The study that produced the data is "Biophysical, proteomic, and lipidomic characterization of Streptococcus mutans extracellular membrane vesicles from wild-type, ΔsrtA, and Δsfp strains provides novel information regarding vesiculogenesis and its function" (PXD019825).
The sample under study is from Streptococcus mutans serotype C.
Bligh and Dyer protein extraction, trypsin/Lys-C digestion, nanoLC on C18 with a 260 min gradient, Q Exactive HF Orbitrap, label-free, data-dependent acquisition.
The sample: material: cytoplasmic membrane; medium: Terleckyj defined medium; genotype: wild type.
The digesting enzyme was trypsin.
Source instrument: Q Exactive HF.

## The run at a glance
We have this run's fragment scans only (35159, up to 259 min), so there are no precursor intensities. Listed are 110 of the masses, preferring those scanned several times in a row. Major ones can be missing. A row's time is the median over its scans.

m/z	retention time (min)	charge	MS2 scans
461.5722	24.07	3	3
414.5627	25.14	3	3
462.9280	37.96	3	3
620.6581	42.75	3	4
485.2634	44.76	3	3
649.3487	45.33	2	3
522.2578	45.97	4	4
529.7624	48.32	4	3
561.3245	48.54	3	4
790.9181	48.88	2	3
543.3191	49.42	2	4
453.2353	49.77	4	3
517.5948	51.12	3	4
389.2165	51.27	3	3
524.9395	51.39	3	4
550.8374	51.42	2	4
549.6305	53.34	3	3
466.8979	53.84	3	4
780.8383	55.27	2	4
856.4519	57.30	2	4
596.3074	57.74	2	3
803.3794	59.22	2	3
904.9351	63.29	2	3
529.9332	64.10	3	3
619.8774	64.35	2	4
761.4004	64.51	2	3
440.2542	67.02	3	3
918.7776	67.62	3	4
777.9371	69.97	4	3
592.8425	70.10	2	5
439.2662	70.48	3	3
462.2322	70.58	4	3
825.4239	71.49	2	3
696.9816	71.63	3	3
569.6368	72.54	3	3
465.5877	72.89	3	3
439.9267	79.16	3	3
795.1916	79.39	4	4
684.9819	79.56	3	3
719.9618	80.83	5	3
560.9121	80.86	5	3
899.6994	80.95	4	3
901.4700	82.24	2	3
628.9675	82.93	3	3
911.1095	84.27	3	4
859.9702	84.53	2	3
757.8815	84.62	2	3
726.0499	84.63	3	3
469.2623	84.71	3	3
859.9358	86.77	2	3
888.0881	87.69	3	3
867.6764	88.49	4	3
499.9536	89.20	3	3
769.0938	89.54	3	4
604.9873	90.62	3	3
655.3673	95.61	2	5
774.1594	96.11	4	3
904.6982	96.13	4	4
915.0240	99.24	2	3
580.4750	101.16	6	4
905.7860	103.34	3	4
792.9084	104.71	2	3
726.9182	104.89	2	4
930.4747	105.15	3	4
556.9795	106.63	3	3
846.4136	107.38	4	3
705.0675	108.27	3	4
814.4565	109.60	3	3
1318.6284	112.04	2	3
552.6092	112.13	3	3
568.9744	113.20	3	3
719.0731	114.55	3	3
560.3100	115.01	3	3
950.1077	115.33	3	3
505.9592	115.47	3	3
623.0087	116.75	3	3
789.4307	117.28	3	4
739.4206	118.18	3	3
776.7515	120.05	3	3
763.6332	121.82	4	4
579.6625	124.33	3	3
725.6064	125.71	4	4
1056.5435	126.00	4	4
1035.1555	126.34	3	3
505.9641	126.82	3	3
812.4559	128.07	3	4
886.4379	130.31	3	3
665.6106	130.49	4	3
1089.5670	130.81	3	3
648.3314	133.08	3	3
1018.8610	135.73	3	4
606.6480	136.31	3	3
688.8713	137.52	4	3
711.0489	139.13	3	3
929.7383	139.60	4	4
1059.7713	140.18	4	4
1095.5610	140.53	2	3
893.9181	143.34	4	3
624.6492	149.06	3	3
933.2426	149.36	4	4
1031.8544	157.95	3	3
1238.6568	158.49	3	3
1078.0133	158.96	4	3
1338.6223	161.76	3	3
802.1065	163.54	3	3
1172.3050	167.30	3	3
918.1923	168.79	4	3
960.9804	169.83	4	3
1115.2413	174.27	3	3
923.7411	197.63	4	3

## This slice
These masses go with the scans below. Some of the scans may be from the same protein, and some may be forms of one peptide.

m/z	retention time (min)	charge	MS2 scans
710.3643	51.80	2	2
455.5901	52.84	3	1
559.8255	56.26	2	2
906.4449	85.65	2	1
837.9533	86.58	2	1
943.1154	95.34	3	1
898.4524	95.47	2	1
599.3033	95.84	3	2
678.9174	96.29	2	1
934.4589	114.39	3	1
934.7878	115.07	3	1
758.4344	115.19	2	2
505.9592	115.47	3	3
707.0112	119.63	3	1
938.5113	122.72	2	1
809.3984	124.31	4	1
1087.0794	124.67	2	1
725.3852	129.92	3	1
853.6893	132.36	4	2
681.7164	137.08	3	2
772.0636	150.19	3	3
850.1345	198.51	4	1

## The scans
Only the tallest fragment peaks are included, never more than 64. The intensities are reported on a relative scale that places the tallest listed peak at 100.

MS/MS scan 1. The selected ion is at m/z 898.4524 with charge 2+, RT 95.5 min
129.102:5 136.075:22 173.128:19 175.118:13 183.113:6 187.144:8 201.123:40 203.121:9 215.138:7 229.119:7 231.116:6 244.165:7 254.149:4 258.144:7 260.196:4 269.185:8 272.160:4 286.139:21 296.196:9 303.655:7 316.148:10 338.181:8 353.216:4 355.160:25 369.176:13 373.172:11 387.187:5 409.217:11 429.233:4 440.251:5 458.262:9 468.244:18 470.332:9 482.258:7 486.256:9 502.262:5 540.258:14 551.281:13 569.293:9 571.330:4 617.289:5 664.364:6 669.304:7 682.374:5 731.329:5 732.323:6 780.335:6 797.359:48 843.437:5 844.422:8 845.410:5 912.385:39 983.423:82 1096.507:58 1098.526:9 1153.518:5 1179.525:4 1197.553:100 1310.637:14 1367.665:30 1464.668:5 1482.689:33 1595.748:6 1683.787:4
Candidates, best first: {"ISIDGLTLADQEMAYR": 0.99}
Protein: ABC transporter ATP-binding protein (IGS65_005805, A0AAX1K0Q1)
Assignments: {"immonium Y": 136.075, "a(2)": 173.128, "y(1)": 175.118, "b(2)-H2O": 183.113, "internal LT-CO": 187.144, "b(2)": 201.123, "internal LT": 215.138, "internal ID": 229.119, "internal GLT-H2O": 254.149, "internal GLT": 272.160, "internal IDG": 286.139, "b(3)-H2O": 296.196, "internal SID": 316.148, "y(2)": 338.181, "internal SIDG": 373.172, "internal DGLT": 387.187, "y(3)": 409.217, "b(4)": 429.233, "a(5)": 458.262, "b(5)-H2O": 468.244, "b(5)": 486.256, "y(4)": 540.258, "y(5)": 669.304, "b(7)-H2O": 682.374, "y(6)-NH3": 780.335, "y(6)": 797.359, "y(7)": 912.385, "y(8)": 983.423, "y(9)": 1096.507, "y(10)": 1197.553, "y(11)": 1310.637, "y(12)": 1367.665, "y(13)-H2O": 1464.668, "y(13)": 1482.689}

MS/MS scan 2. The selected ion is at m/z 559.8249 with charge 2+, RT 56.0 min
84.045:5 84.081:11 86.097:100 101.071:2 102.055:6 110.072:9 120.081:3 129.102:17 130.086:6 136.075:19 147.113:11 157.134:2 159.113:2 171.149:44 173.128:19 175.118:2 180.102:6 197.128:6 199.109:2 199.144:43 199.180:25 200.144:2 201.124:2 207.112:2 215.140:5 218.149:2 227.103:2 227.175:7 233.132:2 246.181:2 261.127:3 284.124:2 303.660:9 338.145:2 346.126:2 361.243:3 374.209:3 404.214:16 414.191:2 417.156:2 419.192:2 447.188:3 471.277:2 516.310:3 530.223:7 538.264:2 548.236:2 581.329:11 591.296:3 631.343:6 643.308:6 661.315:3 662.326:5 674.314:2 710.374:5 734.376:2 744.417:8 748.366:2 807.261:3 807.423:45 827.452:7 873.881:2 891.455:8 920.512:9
Candidates, best first: {"VVIPEGYTIK": 0.99}
Protein: Endolytic murein transglycosylase (mltG, Q8DSP6)
Assignments: {"immonium E-H2O": 84.045, "immonium K-NH3": 84.081, "immonium L/I": 86.097, "immonium E": 102.055, "y(1)-H2O": 129.102, "y(1)-NH3": 130.086, "immonium Y": 136.075, "y(1)": 147.113, "a(2)": 171.149, "internal TI-H2O": 197.128, "internal PE-CO": 199.109, "b(2)": 199.144, "internal TI": 215.140, "internal PE": 227.103, "internal PEG": 284.124, "y(3)": 361.243, "y(7)++": 404.214, "internal PEGY": 447.188, "internal PEGYT": 548.236, "y(5)": 581.329, "internal PEGYTI": 661.315, "y(6)": 710.374, "y(7)": 807.423, "y(8)": 920.512}

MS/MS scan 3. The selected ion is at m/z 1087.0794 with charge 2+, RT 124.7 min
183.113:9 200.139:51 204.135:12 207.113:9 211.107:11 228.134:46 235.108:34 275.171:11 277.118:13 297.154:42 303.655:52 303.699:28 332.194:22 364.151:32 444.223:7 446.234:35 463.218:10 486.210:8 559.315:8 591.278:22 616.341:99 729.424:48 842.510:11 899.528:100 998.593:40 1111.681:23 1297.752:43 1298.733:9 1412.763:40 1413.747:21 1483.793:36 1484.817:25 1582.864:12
Candidates, best first: {"NISFEVADGELVGLIGLNGAGK": 0.99}
Protein: ABC transporter ATP-binding protein (IGS65_005805, A0AAX1K0Q1)
Assignments: {"a(2)": 200.139, "y(2)": 204.135, "internal SF-CO": 207.113, "b(2)-NH3": 211.107, "b(2)": 228.134, "internal SF": 235.108, "y(3)": 275.171, "internal FE": 277.118, "b(3)-H2O": 297.154, "y(4)": 332.194, "internal SFE": 364.151, "b(4)-H2O": 444.223, "y(5)": 446.234, "internal SFEV": 463.218, "y(6)": 559.315, "b(5)": 591.278, "y(7)": 616.341, "y(8)": 729.424, "y(9)": 842.510, "y(10)": 899.528, "y(11)": 998.593, "y(12)": 1111.681, "y(14)": 1297.752, "y(15)": 1412.763, "y(16)": 1483.793, "y(17)": 1582.864}

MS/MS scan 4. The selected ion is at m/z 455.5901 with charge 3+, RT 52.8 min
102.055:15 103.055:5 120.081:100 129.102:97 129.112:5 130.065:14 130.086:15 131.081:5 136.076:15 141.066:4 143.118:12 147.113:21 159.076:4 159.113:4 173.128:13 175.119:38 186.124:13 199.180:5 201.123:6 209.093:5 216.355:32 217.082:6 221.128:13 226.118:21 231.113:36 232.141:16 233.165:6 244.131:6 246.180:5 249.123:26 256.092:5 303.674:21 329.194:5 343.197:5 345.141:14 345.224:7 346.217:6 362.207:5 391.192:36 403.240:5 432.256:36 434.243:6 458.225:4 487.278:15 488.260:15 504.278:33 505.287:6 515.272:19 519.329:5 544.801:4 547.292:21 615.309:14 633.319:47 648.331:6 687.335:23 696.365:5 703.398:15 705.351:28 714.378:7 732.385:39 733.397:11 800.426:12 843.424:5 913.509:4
Candidates, best first: {"GKTFLLGTDSLGR": 0.99}
Protein: ABC transporter permease (IGS65_006540, A0AAX1K0T4)
Assignments: {"immonium F": 120.081, "immonium R": 129.112, "y(1)": 175.119, "b(2)": 186.124, "y(2)": 232.141, "y(3)": 345.224, "internal TFL": 362.207, "y(4)": 432.256, "b(4)": 434.243, "y(6)": 648.331, "y(7)-H2O": 687.335, "y(7)": 705.351, "y(8)-H2O": 800.426, "y(9)-H2O": 913.509}
Likely interfering peptide: EFLDKVELSER (3+, m/z 455.57): y(3) 391.192, y(4) 504.278, y(5) 633.319, y(6) 732.385

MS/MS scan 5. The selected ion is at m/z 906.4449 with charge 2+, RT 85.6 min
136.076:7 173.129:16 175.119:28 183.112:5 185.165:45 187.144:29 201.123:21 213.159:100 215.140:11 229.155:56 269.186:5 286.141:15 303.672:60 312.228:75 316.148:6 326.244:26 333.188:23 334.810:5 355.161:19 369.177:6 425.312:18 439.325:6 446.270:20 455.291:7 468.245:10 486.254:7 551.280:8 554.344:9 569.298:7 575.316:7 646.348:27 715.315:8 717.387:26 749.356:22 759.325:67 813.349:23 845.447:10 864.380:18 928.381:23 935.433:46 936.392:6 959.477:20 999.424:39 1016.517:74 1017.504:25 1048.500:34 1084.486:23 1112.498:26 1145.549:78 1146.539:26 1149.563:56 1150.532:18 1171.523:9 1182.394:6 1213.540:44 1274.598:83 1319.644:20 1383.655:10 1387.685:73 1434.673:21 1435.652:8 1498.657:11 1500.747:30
Compared with scan 1, this peptide measures about 15.98 Da heavier. The peaks in common include that scan's b(2), b(5) and y(1). Shifted by that mass: scan 1's y(6) to 813.349, y(7) to 928.381, y(8) to 999.424, y(9) to 1112.498, y(10) to 1213.540.
Candidates, best first: {"ISIDGLTLADQEM(+15.99)AYR": 0.99}
Protein: ABC transporter ATP-binding protein (IGS65_005805, A0AAX1K0Q1)
Assignments: {"immonium Y": 136.076, "a(2)": 173.129, "y(1)": 175.119, "b(2)-H2O": 183.112, "b(2)": 201.123, "b(5)-H2O": 468.245, "b(5)": 486.254, "y(6)-CH4SO": 749.356, "y(6)": 813.349, "y(7)-CH4SO": 864.380, "y(7)": 928.381, "y(8)": 999.424, "y(9)-CH4SO": 1048.500, "y(9)": 1112.498, "y(10)": 1213.540, "y(12)": 1383.655, "y(13)-CH4SO": 1434.673, "y(13)": 1498.657}

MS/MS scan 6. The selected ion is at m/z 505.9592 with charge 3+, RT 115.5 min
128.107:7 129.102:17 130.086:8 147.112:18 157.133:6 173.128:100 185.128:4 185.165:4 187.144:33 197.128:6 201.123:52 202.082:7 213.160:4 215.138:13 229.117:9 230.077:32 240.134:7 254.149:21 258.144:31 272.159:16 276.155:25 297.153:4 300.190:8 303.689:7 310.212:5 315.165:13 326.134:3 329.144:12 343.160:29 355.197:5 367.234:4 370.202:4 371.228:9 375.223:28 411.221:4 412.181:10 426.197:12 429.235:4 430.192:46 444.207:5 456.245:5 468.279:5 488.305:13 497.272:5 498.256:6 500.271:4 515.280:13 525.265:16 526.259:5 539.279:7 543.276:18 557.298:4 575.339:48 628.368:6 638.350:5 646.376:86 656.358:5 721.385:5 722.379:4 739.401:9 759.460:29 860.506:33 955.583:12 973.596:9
Candidates, best first: {"TVNDILTLASLVEK": 0.99}
Protein: Endolytic murein transglycosylase (mltG, Q8DSP6)
Assignments: {"y(1)-H2O": 129.102, "y(1)-NH3": 130.086, "y(1)": 147.112, "internal LA-CO": 157.133, "a(2)": 173.128, "internal LA": 185.128, "internal LV-CO": 185.165, "internal LT-CO": 187.144, "internal LT-H2O": 197.128, "b(2)": 201.123, "internal ND-CO": 202.082, "internal LV": 213.160, "internal LT": 215.138, "internal DI": 229.117, "internal ND": 230.077, "internal LAS-H2O": 254.149, "y(2)-H2O": 258.144, "internal LAS": 272.159, "y(2)": 276.155, "b(3)-H2O": 297.153, "internal SLV": 300.190, "b(3)": 315.165, "internal VND": 329.144, "internal NDI": 343.160, "y(7)-H2O++": 371.228, "y(3)": 375.223, "b(4)-H2O": 412.181, "internal SLVE": 429.235, "b(4)": 430.192, "internal NDIL": 456.245, "y(4)": 488.305, "a(5)": 515.280, "b(5)-H2O": 525.265, "b(5)": 543.276, "y(5)": 575.339, "y(6)-H2O": 628.368, "b(6)-H2O": 638.350, "y(6)": 646.376, "b(6)": 656.358, "b(7)-H2O": 739.401, "y(7)": 759.460, "y(8)": 860.506, "y(9)-H2O": 955.583, "y(9)": 973.596}

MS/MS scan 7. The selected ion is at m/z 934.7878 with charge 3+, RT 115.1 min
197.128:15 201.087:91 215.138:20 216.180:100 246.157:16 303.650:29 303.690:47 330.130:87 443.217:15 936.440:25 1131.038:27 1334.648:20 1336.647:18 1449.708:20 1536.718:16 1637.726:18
Candidates, best first: {"AEEIVEFLYATSN(+0.98)GDKEEFAQALAR": 0.85}
Protein: Cof-type HAD-IIB family hydrolase (IGS65_009300, A0AAX1K2T0)
Assignments: {"b(2)": 201.087, "y(2)": 246.157, "b(3)": 330.130, "b(4)": 443.217, "y(17)++": 936.440, "y(20)++": 1131.038, "y(12)": 1334.648, "y(13)": 1449.708, "y(14)": 1536.718}

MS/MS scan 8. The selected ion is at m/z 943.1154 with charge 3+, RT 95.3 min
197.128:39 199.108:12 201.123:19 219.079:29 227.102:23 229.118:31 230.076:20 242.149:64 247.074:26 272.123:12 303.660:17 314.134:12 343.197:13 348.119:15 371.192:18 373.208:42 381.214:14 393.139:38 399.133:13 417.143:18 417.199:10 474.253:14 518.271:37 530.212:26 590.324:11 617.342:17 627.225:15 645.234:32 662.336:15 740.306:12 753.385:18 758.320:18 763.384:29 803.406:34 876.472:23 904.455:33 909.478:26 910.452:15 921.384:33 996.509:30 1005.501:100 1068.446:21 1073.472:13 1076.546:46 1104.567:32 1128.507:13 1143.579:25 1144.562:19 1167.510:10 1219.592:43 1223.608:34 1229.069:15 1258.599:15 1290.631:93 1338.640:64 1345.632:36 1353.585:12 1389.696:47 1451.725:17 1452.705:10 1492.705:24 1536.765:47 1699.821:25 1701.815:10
Candidates, best first: {"AAVEPESTDDLYFVADVTTGEVHYAK": 0.99}
Protein: Endolytic murein transglycosylase (mltG, Q8DSP6)
Assignments: {"y(2)-NH3": 201.123, "b(3)": 242.149, "internal PES": 314.134, "a(4)": 343.197, "b(4)": 371.192, "y(3)": 381.214, "internal DVTT": 417.199, "y(4)": 518.271, "internal PESTD": 530.212, "y(5)": 617.342, "internal PESTDD": 645.234, "y(7)": 803.406, "y(8)": 904.455, "y(9)": 1005.501, "y(10)": 1104.567, "b(11)": 1128.507, "y(11)": 1219.592, "y(22)++": 1229.069, "y(12)": 1290.631, "y(13)": 1389.696, "y(14)": 1536.765, "y(15)": 1699.821}

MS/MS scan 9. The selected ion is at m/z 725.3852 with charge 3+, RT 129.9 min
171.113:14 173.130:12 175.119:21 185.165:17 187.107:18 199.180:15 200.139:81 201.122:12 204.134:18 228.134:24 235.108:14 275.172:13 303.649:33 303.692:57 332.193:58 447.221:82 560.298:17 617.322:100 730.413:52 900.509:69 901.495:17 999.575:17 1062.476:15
Compared with scan 3, the neutral mass is about 0.99 Da heavier. The peaks in common include scan 3's b(2), y(2), y(3) and y(4). Shifted by that mass: that scan's y(5) to 447.221, y(6) to 560.298, y(7) to 617.322, y(8) to 730.413, y(10) to 900.509.
Candidates, best first: {"NISFEVADGELVGLIGLN(+0.98)GAGK": 0.99}
Protein: ABC transporter ATP-binding protein (IGS65_005805, A0AAX1K0Q1)
Assignments: {"internal VA": 171.113, "internal IS-CO": 173.130, "y(2)-NH3": 187.107, "a(2)": 200.139, "internal IS": 201.122, "y(2)": 204.134, "b(2)": 228.134, "internal SF": 235.108, "y(3)": 275.172, "y(4)": 332.193, "y(5)": 447.221, "y(6)": 560.298, "y(7)": 617.322, "y(8)": 730.413, "y(10)": 900.509, "y(11)": 999.575, "b(10)": 1062.476}

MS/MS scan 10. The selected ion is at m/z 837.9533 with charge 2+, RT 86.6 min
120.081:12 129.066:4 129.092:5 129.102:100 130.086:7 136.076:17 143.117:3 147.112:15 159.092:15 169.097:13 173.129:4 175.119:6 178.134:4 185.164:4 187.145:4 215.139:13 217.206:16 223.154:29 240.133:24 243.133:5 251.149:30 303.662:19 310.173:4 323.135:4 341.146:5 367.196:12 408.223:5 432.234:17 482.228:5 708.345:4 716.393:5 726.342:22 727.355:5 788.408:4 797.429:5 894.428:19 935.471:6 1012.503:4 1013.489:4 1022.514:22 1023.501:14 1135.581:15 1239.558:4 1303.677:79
Candidates, best first: {"IEKPALSFLQDAWR picked at isotope +1": 0.99}
Protein: ABC transporter permease (IGS65_006540, A0AAX1K0T4)
Assignments: {"immonium F": 120.081, "immonium W": 159.092, "y(1)": 175.119, "a(2)": 215.139, "b(2)": 243.133, "y(3)": 432.234, "y(12)++": 716.393, "y(6)": 788.408, "y(7)": 935.471, "y(8)": 1022.514, "y(9)": 1135.581, "y(11)": 1303.677}

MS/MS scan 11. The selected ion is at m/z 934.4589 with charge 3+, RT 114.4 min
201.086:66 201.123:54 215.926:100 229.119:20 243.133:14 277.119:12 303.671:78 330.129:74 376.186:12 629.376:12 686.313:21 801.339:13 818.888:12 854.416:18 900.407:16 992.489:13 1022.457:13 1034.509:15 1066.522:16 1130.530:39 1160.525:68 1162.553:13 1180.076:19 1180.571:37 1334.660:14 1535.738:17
Compared with scan 7, the neutral mass is about 0.99 Da lighter. Recurring here: that scan's b(2), b(3) and y(12). Moved by the same mass, divided by the ion's charge: scan 7's y(14) to 1535.738, y(20)++ to 1130.530.
Candidates, best first: {"AEEIVEFLYATSNGDKEEFAQALAR": 0.90}
Protein: Cof-type HAD-IIB family hydrolase (IGS65_009300, A0AAX1K2T0)
Assignments: {"b(2)": 201.086, "b(3)": 330.129, "internal VEF": 376.186, "y(6)": 629.376, "y(15)++": 818.888, "y(16)++": 854.416, "y(18)++": 992.489, "y(9)": 1034.509, "y(20)++": 1130.530, "y(21)++": 1180.076, "y(21)++ isotope": 1180.571, "y(12)": 1334.660, "y(14)": 1535.738}

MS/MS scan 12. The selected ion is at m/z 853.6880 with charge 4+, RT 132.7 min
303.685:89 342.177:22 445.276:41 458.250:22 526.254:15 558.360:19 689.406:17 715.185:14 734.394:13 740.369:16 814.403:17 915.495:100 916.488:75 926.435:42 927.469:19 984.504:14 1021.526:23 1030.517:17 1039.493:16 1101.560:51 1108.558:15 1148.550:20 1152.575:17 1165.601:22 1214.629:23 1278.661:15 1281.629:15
Candidates, best first: no reliable match

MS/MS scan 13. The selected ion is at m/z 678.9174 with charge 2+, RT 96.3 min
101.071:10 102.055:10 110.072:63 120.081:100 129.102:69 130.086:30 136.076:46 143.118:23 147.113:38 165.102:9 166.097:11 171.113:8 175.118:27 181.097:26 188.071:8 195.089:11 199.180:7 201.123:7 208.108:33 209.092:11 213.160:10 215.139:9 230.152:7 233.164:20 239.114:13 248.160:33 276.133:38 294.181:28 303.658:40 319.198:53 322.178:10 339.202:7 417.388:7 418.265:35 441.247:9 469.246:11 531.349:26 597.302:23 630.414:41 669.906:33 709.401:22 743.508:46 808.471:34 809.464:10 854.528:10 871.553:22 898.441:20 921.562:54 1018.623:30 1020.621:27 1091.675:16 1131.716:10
Candidates, best first: {"QPIFQIVLVATK": 0.99}
Protein: Cof-type HAD-IIB family hydrolase (IGS65_009300, A0AAX1K2T0)
Assignments: {"a(1)": 101.071, "immonium F": 120.081, "y(1)-H2O": 129.102, "y(1)-NH3": 130.086, "internal VA-CO": 143.118, "y(1)": 147.113, "internal VA": 171.113, "b(2)-H2O": 208.108, "b(2)-NH3": 209.092, "internal IV": 213.160, "y(2)-H2O": 230.152, "y(2)": 248.160, "internal FQ": 276.133, "y(3)": 319.198, "b(3)-NH3": 322.178, "b(3)": 339.202, "y(4)": 418.265, "b(4)-NH3": 469.246, "y(5)": 531.349, "b(5)-NH3": 597.302, "y(6)": 630.414, "p-H2O++": 669.906, "b(6)-H2O": 709.401, "y(7)": 743.508, "b(7)-H2O": 808.471, "b(7)-NH3": 809.464, "y(8)-NH3": 854.528, "y(8)": 871.553, "b(8)-H2O": 921.562, "y(9)": 1018.623, "b(9)-H2O": 1020.621, "b(10)-H2O": 1091.675, "y(10)": 1131.716}

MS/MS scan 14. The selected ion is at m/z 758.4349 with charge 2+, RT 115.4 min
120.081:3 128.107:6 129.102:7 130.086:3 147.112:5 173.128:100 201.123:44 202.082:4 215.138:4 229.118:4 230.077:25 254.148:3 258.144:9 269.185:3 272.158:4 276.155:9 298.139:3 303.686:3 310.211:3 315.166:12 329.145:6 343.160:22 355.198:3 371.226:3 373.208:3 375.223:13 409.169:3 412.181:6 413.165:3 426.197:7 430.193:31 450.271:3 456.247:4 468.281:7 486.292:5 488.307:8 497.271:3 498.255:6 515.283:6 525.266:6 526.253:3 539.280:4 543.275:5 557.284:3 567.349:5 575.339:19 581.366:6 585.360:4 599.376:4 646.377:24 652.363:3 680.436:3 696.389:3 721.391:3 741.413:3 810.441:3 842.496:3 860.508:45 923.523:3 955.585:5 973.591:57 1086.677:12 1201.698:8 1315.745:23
The same neutral mass as scan 6, in a different charge state and at about the same time. Shared peaks include that scan's y(1), y(2), y(3), y(4), y(5), y(6), y(8) and y(9).
Candidates, best first: {"TVNDILTLASLVEK": 0.99}
Protein: Endolytic murein transglycosylase (mltG, Q8DSP6)
Assignments: {"y(1)-H2O": 129.102, "y(1)-NH3": 130.086, "y(1)": 147.112, "a(2)": 173.128, "b(2)": 201.123, "internal ND-CO": 202.082, "internal LT": 215.138, "internal DI": 229.118, "internal ND": 230.077, "internal LAS-H2O": 254.148, "y(2)-H2O": 258.144, "internal LAS": 272.158, "y(2)": 276.155, "b(3)-NH3": 298.139, "b(3)": 315.166, "internal VND": 329.145, "internal NDI": 343.160, "y(7)-H2O++": 371.226, "internal TLAS": 373.208, "y(3)": 375.223, "b(4)-H2O": 412.181, "b(4)-NH3": 413.165, "b(4)": 430.193, "internal NDIL": 456.247, "y(4)": 488.307, "a(5)": 515.283, "b(5)-H2O": 525.266, "b(5)-NH3": 526.253, "b(5)": 543.275, "y(5)": 575.339, "y(6)": 646.377, "y(8)-H2O": 842.496, "y(8)": 860.508, "b(9)-H2O": 923.523, "y(9)-H2O": 955.585, "y(9)": 973.591, "y(10)": 1086.677, "y(11)": 1201.698, "y(12)": 1315.745}

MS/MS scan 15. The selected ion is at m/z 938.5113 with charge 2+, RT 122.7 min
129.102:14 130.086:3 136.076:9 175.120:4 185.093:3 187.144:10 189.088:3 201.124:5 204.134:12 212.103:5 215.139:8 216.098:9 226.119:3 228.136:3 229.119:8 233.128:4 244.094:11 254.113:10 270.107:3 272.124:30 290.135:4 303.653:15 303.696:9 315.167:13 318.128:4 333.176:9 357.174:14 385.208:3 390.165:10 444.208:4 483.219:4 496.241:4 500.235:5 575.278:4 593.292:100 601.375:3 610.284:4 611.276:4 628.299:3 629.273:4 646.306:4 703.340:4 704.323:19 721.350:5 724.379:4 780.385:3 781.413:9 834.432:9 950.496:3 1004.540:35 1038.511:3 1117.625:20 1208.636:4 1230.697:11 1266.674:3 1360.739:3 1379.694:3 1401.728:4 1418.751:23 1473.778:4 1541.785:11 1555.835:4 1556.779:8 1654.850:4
Candidates, best first: {"STTINEIIGLLQPYEGK": 0.99}
Protein: ABC transporter ATP-binding protein (IGS65_005805, A0AAX1K0Q1)
Assignments: {"y(1)-H2O": 129.102, "y(1)-NH3": 130.086, "immonium Y": 136.076, "internal TI-CO": 187.144, "b(2)": 189.088, "y(2)": 204.134, "internal TI": 215.139, "internal NE-CO": 216.098, "internal QP": 226.119, "internal IN": 228.136, "internal NE": 244.094, "b(3)-H2O": 272.124, "b(3)": 290.135, "y(3)-H2O": 315.167, "y(3)": 333.176, "internal INE": 357.174, "b(4)-H2O": 385.208, "internal PYE": 390.165, "y(4)": 496.241, "b(5)-NH3": 500.235, "y(5)-H2O": 575.278, "y(5)": 593.292, "b(6)-H2O": 628.299, "b(6)-NH3": 629.273, "b(6)": 646.306, "y(6)-H2O": 703.340, "y(6)-NH3": 704.323, "y(6)": 721.350, "y(7)": 834.432, "y(9)": 1004.540, "y(10)": 1117.625, "y(11)": 1230.697, "y(13)": 1473.778, "b(15)-H2O": 1654.850}

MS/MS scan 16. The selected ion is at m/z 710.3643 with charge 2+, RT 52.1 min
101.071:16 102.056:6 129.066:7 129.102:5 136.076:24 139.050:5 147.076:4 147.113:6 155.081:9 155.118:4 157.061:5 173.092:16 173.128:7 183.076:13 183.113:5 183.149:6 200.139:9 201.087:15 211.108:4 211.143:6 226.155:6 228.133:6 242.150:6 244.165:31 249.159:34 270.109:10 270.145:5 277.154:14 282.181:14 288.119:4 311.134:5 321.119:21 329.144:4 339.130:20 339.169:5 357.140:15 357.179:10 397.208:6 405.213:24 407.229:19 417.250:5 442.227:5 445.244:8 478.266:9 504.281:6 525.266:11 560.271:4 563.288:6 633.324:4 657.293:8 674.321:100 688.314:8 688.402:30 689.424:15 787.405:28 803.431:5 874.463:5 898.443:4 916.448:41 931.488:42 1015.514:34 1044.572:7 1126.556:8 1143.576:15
Candidates, best first: {"YIQVEIPSGSGNR": 0.90}
Protein: Endolytic murein transglycosylase (mltG, Q8DSP6)
Assignments: {"immonium Q": 101.071, "immonium E": 102.056, "immonium Y": 136.076, "internal IP-CO": 183.149, "internal QV-CO": 200.139, "internal IP": 211.143, "internal QV": 228.133, "internal IQ": 242.150, "a(2)": 249.159, "b(2)": 277.154, "internal PSGS": 329.144, "internal QVE-H2O": 339.169, "internal QVE": 357.179, "b(3)": 405.213, "b(4)": 504.281, "y(11)-H2O++": 563.288, "b(5)": 633.324, "y(7)-NH3": 657.293, "y(7)": 674.321, "y(8)": 787.405, "y(9)-H2O": 898.443, "y(9)": 916.448, "y(10)": 1015.514, "y(11)-NH3": 1126.556, "y(11)": 1143.576}
Likely interfering peptide: EASSIGADPIAYPK (2+, m/z 709.86): y(1) 147.113, b(2) 201.087, y(2) 244.165, b(3) 288.119, y(3) 407.229, y(4) 478.266, y(6) 688.402, y(7) 803.431, y(8) 874.463, y(9) 931.488, y(10) 1044.572

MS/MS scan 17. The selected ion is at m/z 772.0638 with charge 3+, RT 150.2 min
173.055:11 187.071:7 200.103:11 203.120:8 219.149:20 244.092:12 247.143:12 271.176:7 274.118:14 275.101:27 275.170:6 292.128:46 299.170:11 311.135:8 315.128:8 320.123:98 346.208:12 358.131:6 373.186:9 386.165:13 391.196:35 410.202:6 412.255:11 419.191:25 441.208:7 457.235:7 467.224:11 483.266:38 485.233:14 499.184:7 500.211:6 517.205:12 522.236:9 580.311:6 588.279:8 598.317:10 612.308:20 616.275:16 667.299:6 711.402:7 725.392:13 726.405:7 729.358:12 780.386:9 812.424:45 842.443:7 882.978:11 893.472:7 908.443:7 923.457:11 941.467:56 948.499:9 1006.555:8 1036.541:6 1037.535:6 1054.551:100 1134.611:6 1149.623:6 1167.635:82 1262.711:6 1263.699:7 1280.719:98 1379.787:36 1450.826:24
Candidates, best first: {"NGFVMGEGAAVLILESLEHAQK picked at isotope +1": 0.90}
Protein: 3-oxoacyl-[acyl-carrier-protein] synthase 2 (fabF, A0AAX1K2D4)
Assignments: {"internal GE": 187.071, "internal AQ": 200.103, "internal FV-CO": 219.149, "internal GEG": 244.092, "internal FV": 247.143, "y(2)": 275.170, "internal GAAV": 299.170, "internal GEGA": 315.128, "y(3)": 346.208, "internal SLEH": 467.224, "y(4)": 483.266, "y(5)": 612.308, "y(6)": 725.392, "y(7)": 812.424, "y(17)++": 882.978, "y(8)-H2O": 923.457, "y(8)": 941.467, "y(18)++": 948.499, "y(9)-H2O": 1036.541, "y(9)": 1054.551, "y(10)-H2O": 1149.623, "y(10)": 1167.635, "y(11)-H2O": 1262.711, "y(11)-NH3": 1263.699, "y(11)": 1280.719, "y(12)": 1379.787, "y(13)": 1450.826}

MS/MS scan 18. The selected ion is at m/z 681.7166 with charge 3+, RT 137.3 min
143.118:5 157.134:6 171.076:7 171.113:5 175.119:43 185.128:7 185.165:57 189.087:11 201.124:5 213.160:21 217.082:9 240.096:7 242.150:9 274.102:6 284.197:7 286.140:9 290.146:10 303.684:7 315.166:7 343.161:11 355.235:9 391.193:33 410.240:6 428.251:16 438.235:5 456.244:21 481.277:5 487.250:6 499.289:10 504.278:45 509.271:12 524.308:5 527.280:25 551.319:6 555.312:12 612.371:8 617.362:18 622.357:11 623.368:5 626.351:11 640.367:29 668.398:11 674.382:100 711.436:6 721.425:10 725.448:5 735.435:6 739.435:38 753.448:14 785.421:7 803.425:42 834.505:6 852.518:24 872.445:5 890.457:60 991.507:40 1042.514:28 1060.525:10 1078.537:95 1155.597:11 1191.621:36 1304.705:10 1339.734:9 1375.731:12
Candidates, best first: {"VLNGLGIAIISTSEGLLTDR picked at isotope +1": 0.90}
Protein: Small ribosomal subunit protein uS8 (rpsH, Q8DS27)
Assignments: {"internal GL-CO": 143.118, "internal IA-CO": 157.134, "internal ST-H2O": 171.076, "internal GL": 171.113, "y(1)": 175.119, "internal IA": 185.128, "a(2)": 185.165, "internal ST": 189.087, "internal IS": 201.124, "b(2)": 213.160, "internal SE": 217.082, "internal GIA": 242.150, "internal SEG": 274.102, "internal LGI": 284.197, "y(2)": 290.146, "internal LGIA": 355.235, "y(3)": 391.193, "y(4)-NH3": 487.250, "y(4)": 504.278, "y(5)": 617.362, "y(6)": 674.382, "b(8)-NH3": 721.425, "y(7)-H2O": 785.421, "y(7)": 803.425, "b(9)-NH3": 834.505, "y(8)-H2O": 872.445, "y(8)": 890.457, "y(9)": 991.507, "y(10)-H2O": 1060.525, "y(10)": 1078.537, "y(11)": 1191.621, "y(12)": 1304.705, "y(13)": 1375.731}

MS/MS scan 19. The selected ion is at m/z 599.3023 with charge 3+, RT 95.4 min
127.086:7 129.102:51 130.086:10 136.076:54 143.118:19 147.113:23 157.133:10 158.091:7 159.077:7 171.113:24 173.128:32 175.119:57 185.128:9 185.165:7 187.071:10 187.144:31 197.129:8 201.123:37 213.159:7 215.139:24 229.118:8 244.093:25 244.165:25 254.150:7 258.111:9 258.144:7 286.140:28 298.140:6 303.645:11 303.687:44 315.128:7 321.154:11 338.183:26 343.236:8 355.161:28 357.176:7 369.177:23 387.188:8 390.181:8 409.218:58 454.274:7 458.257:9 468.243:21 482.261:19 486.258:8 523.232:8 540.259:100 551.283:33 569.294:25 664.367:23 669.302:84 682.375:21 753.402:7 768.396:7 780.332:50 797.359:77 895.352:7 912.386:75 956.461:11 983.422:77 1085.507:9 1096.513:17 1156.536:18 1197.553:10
The same neutral mass as scan 1, in a different charge state and at about the same time. Recurring here: scan 1's y(3), y(4), y(5), y(6), y(7), y(8), y(9) and y(10).
Candidates, best first: {"ISIDGLTLADQEMAYR": 0.99}
Protein: ABC transporter ATP-binding protein (IGS65_005805, A0AAX1K0Q1)
Assignments: {"immonium Y": 136.076, "internal GL-CO": 143.118, "internal LA-CO": 157.133, "y(1)-NH3": 158.091, "internal AD-CO": 159.077, "internal GL": 171.113, "a(2)": 173.128, "y(1)": 175.119, "internal LA": 185.128, "internal AD": 187.071, "internal LT-CO": 187.144, "internal LT-H2O": 197.129, "b(2)": 201.123, "internal LT": 215.139, "internal ID": 229.118, "internal DQ": 244.093, "internal IDG": 286.140, "internal ADQ": 315.128, "y(2)-NH3": 321.154, "y(2)": 338.183, "internal DGLT": 387.188, "y(6)-H2O++": 390.181, "y(3)": 409.218, "a(5)": 458.257, "b(5)-H2O": 468.243, "b(5)": 486.258, "y(4)-NH3": 523.232, "y(4)": 540.259, "y(5)": 669.302, "b(7)-H2O": 682.375, "y(6)-NH3": 780.332, "y(6)": 797.359, "y(7)-NH3": 895.352, "y(7)": 912.386, "y(8)": 983.422, "y(9)": 1096.513, "y(10)": 1197.553}

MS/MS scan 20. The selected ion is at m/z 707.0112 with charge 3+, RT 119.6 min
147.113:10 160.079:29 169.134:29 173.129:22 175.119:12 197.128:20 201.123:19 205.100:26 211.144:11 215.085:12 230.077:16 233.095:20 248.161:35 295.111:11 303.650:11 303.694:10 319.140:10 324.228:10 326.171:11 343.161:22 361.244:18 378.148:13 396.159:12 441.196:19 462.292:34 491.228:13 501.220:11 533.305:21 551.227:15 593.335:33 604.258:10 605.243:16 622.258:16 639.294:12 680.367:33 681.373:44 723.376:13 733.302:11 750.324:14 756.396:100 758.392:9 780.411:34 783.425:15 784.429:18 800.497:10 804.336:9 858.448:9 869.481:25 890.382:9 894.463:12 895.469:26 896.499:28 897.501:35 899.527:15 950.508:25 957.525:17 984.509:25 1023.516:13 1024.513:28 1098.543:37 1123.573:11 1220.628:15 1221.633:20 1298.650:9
Candidates, best first: {"MTFGNAQASLNDIYMTLTK": 0.99}
Protein: ABC transporter ATP-binding protein (IGS65_005805, A0AAX1K0Q1)
Assignments: {"y(1)": 147.113, "a(2)": 205.100, "b(2)-H2O": 215.085, "b(2)": 233.095, "y(2)": 248.161, "internal FGN": 319.140, "internal LND": 343.161, "y(3)": 361.244, "internal YMT-H2O": 378.148, "internal YMT": 396.159, "y(4)": 462.292, "b(5)": 551.227, "y(5)": 593.335, "b(6)-H2O": 604.258, "b(6)-NH3": 605.243, "b(6)": 622.258, "b(7)-NH3": 733.302, "b(7)": 750.324, "y(6)": 756.396, "b(8)-NH3": 804.336, "y(7)": 869.481, "b(9)-H2O": 890.382, "y(8)": 984.509, "y(9)": 1098.543, "y(11)": 1298.650}

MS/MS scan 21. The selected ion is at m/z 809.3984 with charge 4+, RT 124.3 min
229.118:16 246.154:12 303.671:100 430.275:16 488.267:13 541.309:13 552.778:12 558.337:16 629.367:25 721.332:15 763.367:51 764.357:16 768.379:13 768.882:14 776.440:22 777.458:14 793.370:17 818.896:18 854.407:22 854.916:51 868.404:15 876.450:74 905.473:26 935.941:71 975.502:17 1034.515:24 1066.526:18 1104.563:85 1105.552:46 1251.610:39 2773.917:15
Compared with scan 11, this peptide measures about 433.21 Da heavier. Recurring here: scan 11's y(6), y(9), y(15)++ and y(16)++.
Candidates, best first: {"SAFKAEEIVEFLYATSNGDKEEFAQALAR": 0.90}
Protein: Cof-type HAD-IIB family hydrolase (IGS65_009300, A0AAX1K2T0)
Assignments: {"internal VE": 229.118, "y(2)": 246.154, "y(4)": 430.275, "b(9)++": 488.267, "y(5)-NH3": 541.309, "b(10)++": 552.778, "y(5)": 558.337, "y(6)": 629.367, "b(7)": 763.367, "y(14)++": 768.379, "y(14)++ isotope": 768.882, "y(7)": 776.440, "y(15)++": 818.896, "y(16)++": 854.407, "b(8)": 876.450, "y(8)": 905.473, "y(17)++": 935.941, "b(9)": 975.502, "y(9)": 1034.515, "b(10)": 1104.563, "b(11)": 1251.610}

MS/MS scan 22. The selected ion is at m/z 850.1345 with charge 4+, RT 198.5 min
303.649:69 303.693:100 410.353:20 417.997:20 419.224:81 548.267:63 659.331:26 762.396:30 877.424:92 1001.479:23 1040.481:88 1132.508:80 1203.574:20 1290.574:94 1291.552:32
Candidates, best first: {"TSIEDLIDNMLAAMDTNMQSYYDTIESQGK": 0.90}
Protein: Endolytic murein transglycosylase (mltG, Q8DSP6)
Assignments: {"y(4)": 419.224, "y(5)": 548.267, "b(6)": 659.331, "y(7)": 762.396, "y(8)": 877.424, "b(9)": 1001.479, "y(9)": 1040.481, "b(10)": 1132.508, "y(10)": 1203.574, "y(11)": 1290.574}

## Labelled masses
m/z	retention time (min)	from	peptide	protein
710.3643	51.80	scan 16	YIQVEIPSGSGNR	mltG
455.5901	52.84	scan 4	GKTFLLGTDSLGR	ABC transporter permease (A0AAX1K0T4)
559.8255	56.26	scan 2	VVIPEGYTIK	mltG
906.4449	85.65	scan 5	ISIDGLTLADQEM(+15.99)AYR	ABC transporter ATP-binding protein (A0AAX1K0Q1)
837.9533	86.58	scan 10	IEKPALSFLQDAWR picked at isotope +1	ABC transporter permease (A0AAX1K0T4)
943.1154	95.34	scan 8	AAVEPESTDDLYFVADVTTGEVHYAK	mltG
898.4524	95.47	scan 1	ISIDGLTLADQEMAYR	ABC transporter ATP-binding protein (A0AAX1K0Q1)
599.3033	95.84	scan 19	ISIDGLTLADQEMAYR	ABC transporter ATP-binding protein (A0AAX1K0Q1)
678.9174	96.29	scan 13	QPIFQIVLVATK	Cof-type HAD-IIB family hydrolase (A0AAX1K2T0)
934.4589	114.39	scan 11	AEEIVEFLYATSNGDKEEFAQALAR	Cof-type HAD-IIB family hydrolase (A0AAX1K2T0)
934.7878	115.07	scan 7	AEEIVEFLYATSN(+0.98)GDKEEFAQALAR	Cof-type HAD-IIB family hydrolase (A0AAX1K2T0)
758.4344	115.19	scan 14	TVNDILTLASLVEK	mltG
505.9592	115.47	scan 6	TVNDILTLASLVEK	mltG
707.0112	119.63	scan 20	MTFGNAQASLNDIYMTLTK	ABC transporter ATP-binding protein (A0AAX1K0Q1)
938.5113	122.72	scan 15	STTINEIIGLLQPYEGK	ABC transporter ATP-binding protein (A0AAX1K0Q1)
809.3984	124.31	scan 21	SAFKAEEIVEFLYATSNGDKEEFAQALAR	Cof-type HAD-IIB family hydrolase (A0AAX1K2T0)
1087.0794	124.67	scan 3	NISFEVADGELVGLIGLNGAGK	ABC transporter ATP-binding protein (A0AAX1K0Q1)
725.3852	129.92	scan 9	NISFEVADGELVGLIGLN(+0.98)GAGK	ABC transporter ATP-binding protein (A0AAX1K0Q1)
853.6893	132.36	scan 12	unlabelled	-
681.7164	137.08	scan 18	VLNGLGIAIISTSEGLLTDR picked at isotope +1	rpsH
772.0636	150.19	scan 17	NGFVMGEGAAVLILESLEHAQK picked at isotope +1	fabF
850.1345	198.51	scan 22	TSIEDLIDNMLAAMDTNMQSYYDTIESQGK	mltG

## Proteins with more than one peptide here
- Scans 1, 3, 5, 9, 15, 19 and 20: 4 peptides of ABC transporter ATP-binding protein (IGS65_005805, A0AAX1K0Q1). These scans cover residues 19-73 and 221-239 of its 241 residues.
- Scans 2, 6, 8, 14, 16 and 22: 5 peptides of Endolytic murein transglycosylase (mltG, Q8DSP6). These scans cover residues 280-292, 358-367, 442-485 and 566-591 of its 614 residues.
- Scans 4 and 10: 2 peptides of ABC transporter permease (IGS65_006540, A0AAX1K0T4). These scans cover residues 22-35 and 118-130 of its 343 residues.
- Scans 7, 11, 13 and 21: 3 peptides of Cof-type HAD-IIB family hydrolase (IGS65_009300, A0AAX1K2T0). These scans cover residues 168-179 and 329-357 of its 466 residues.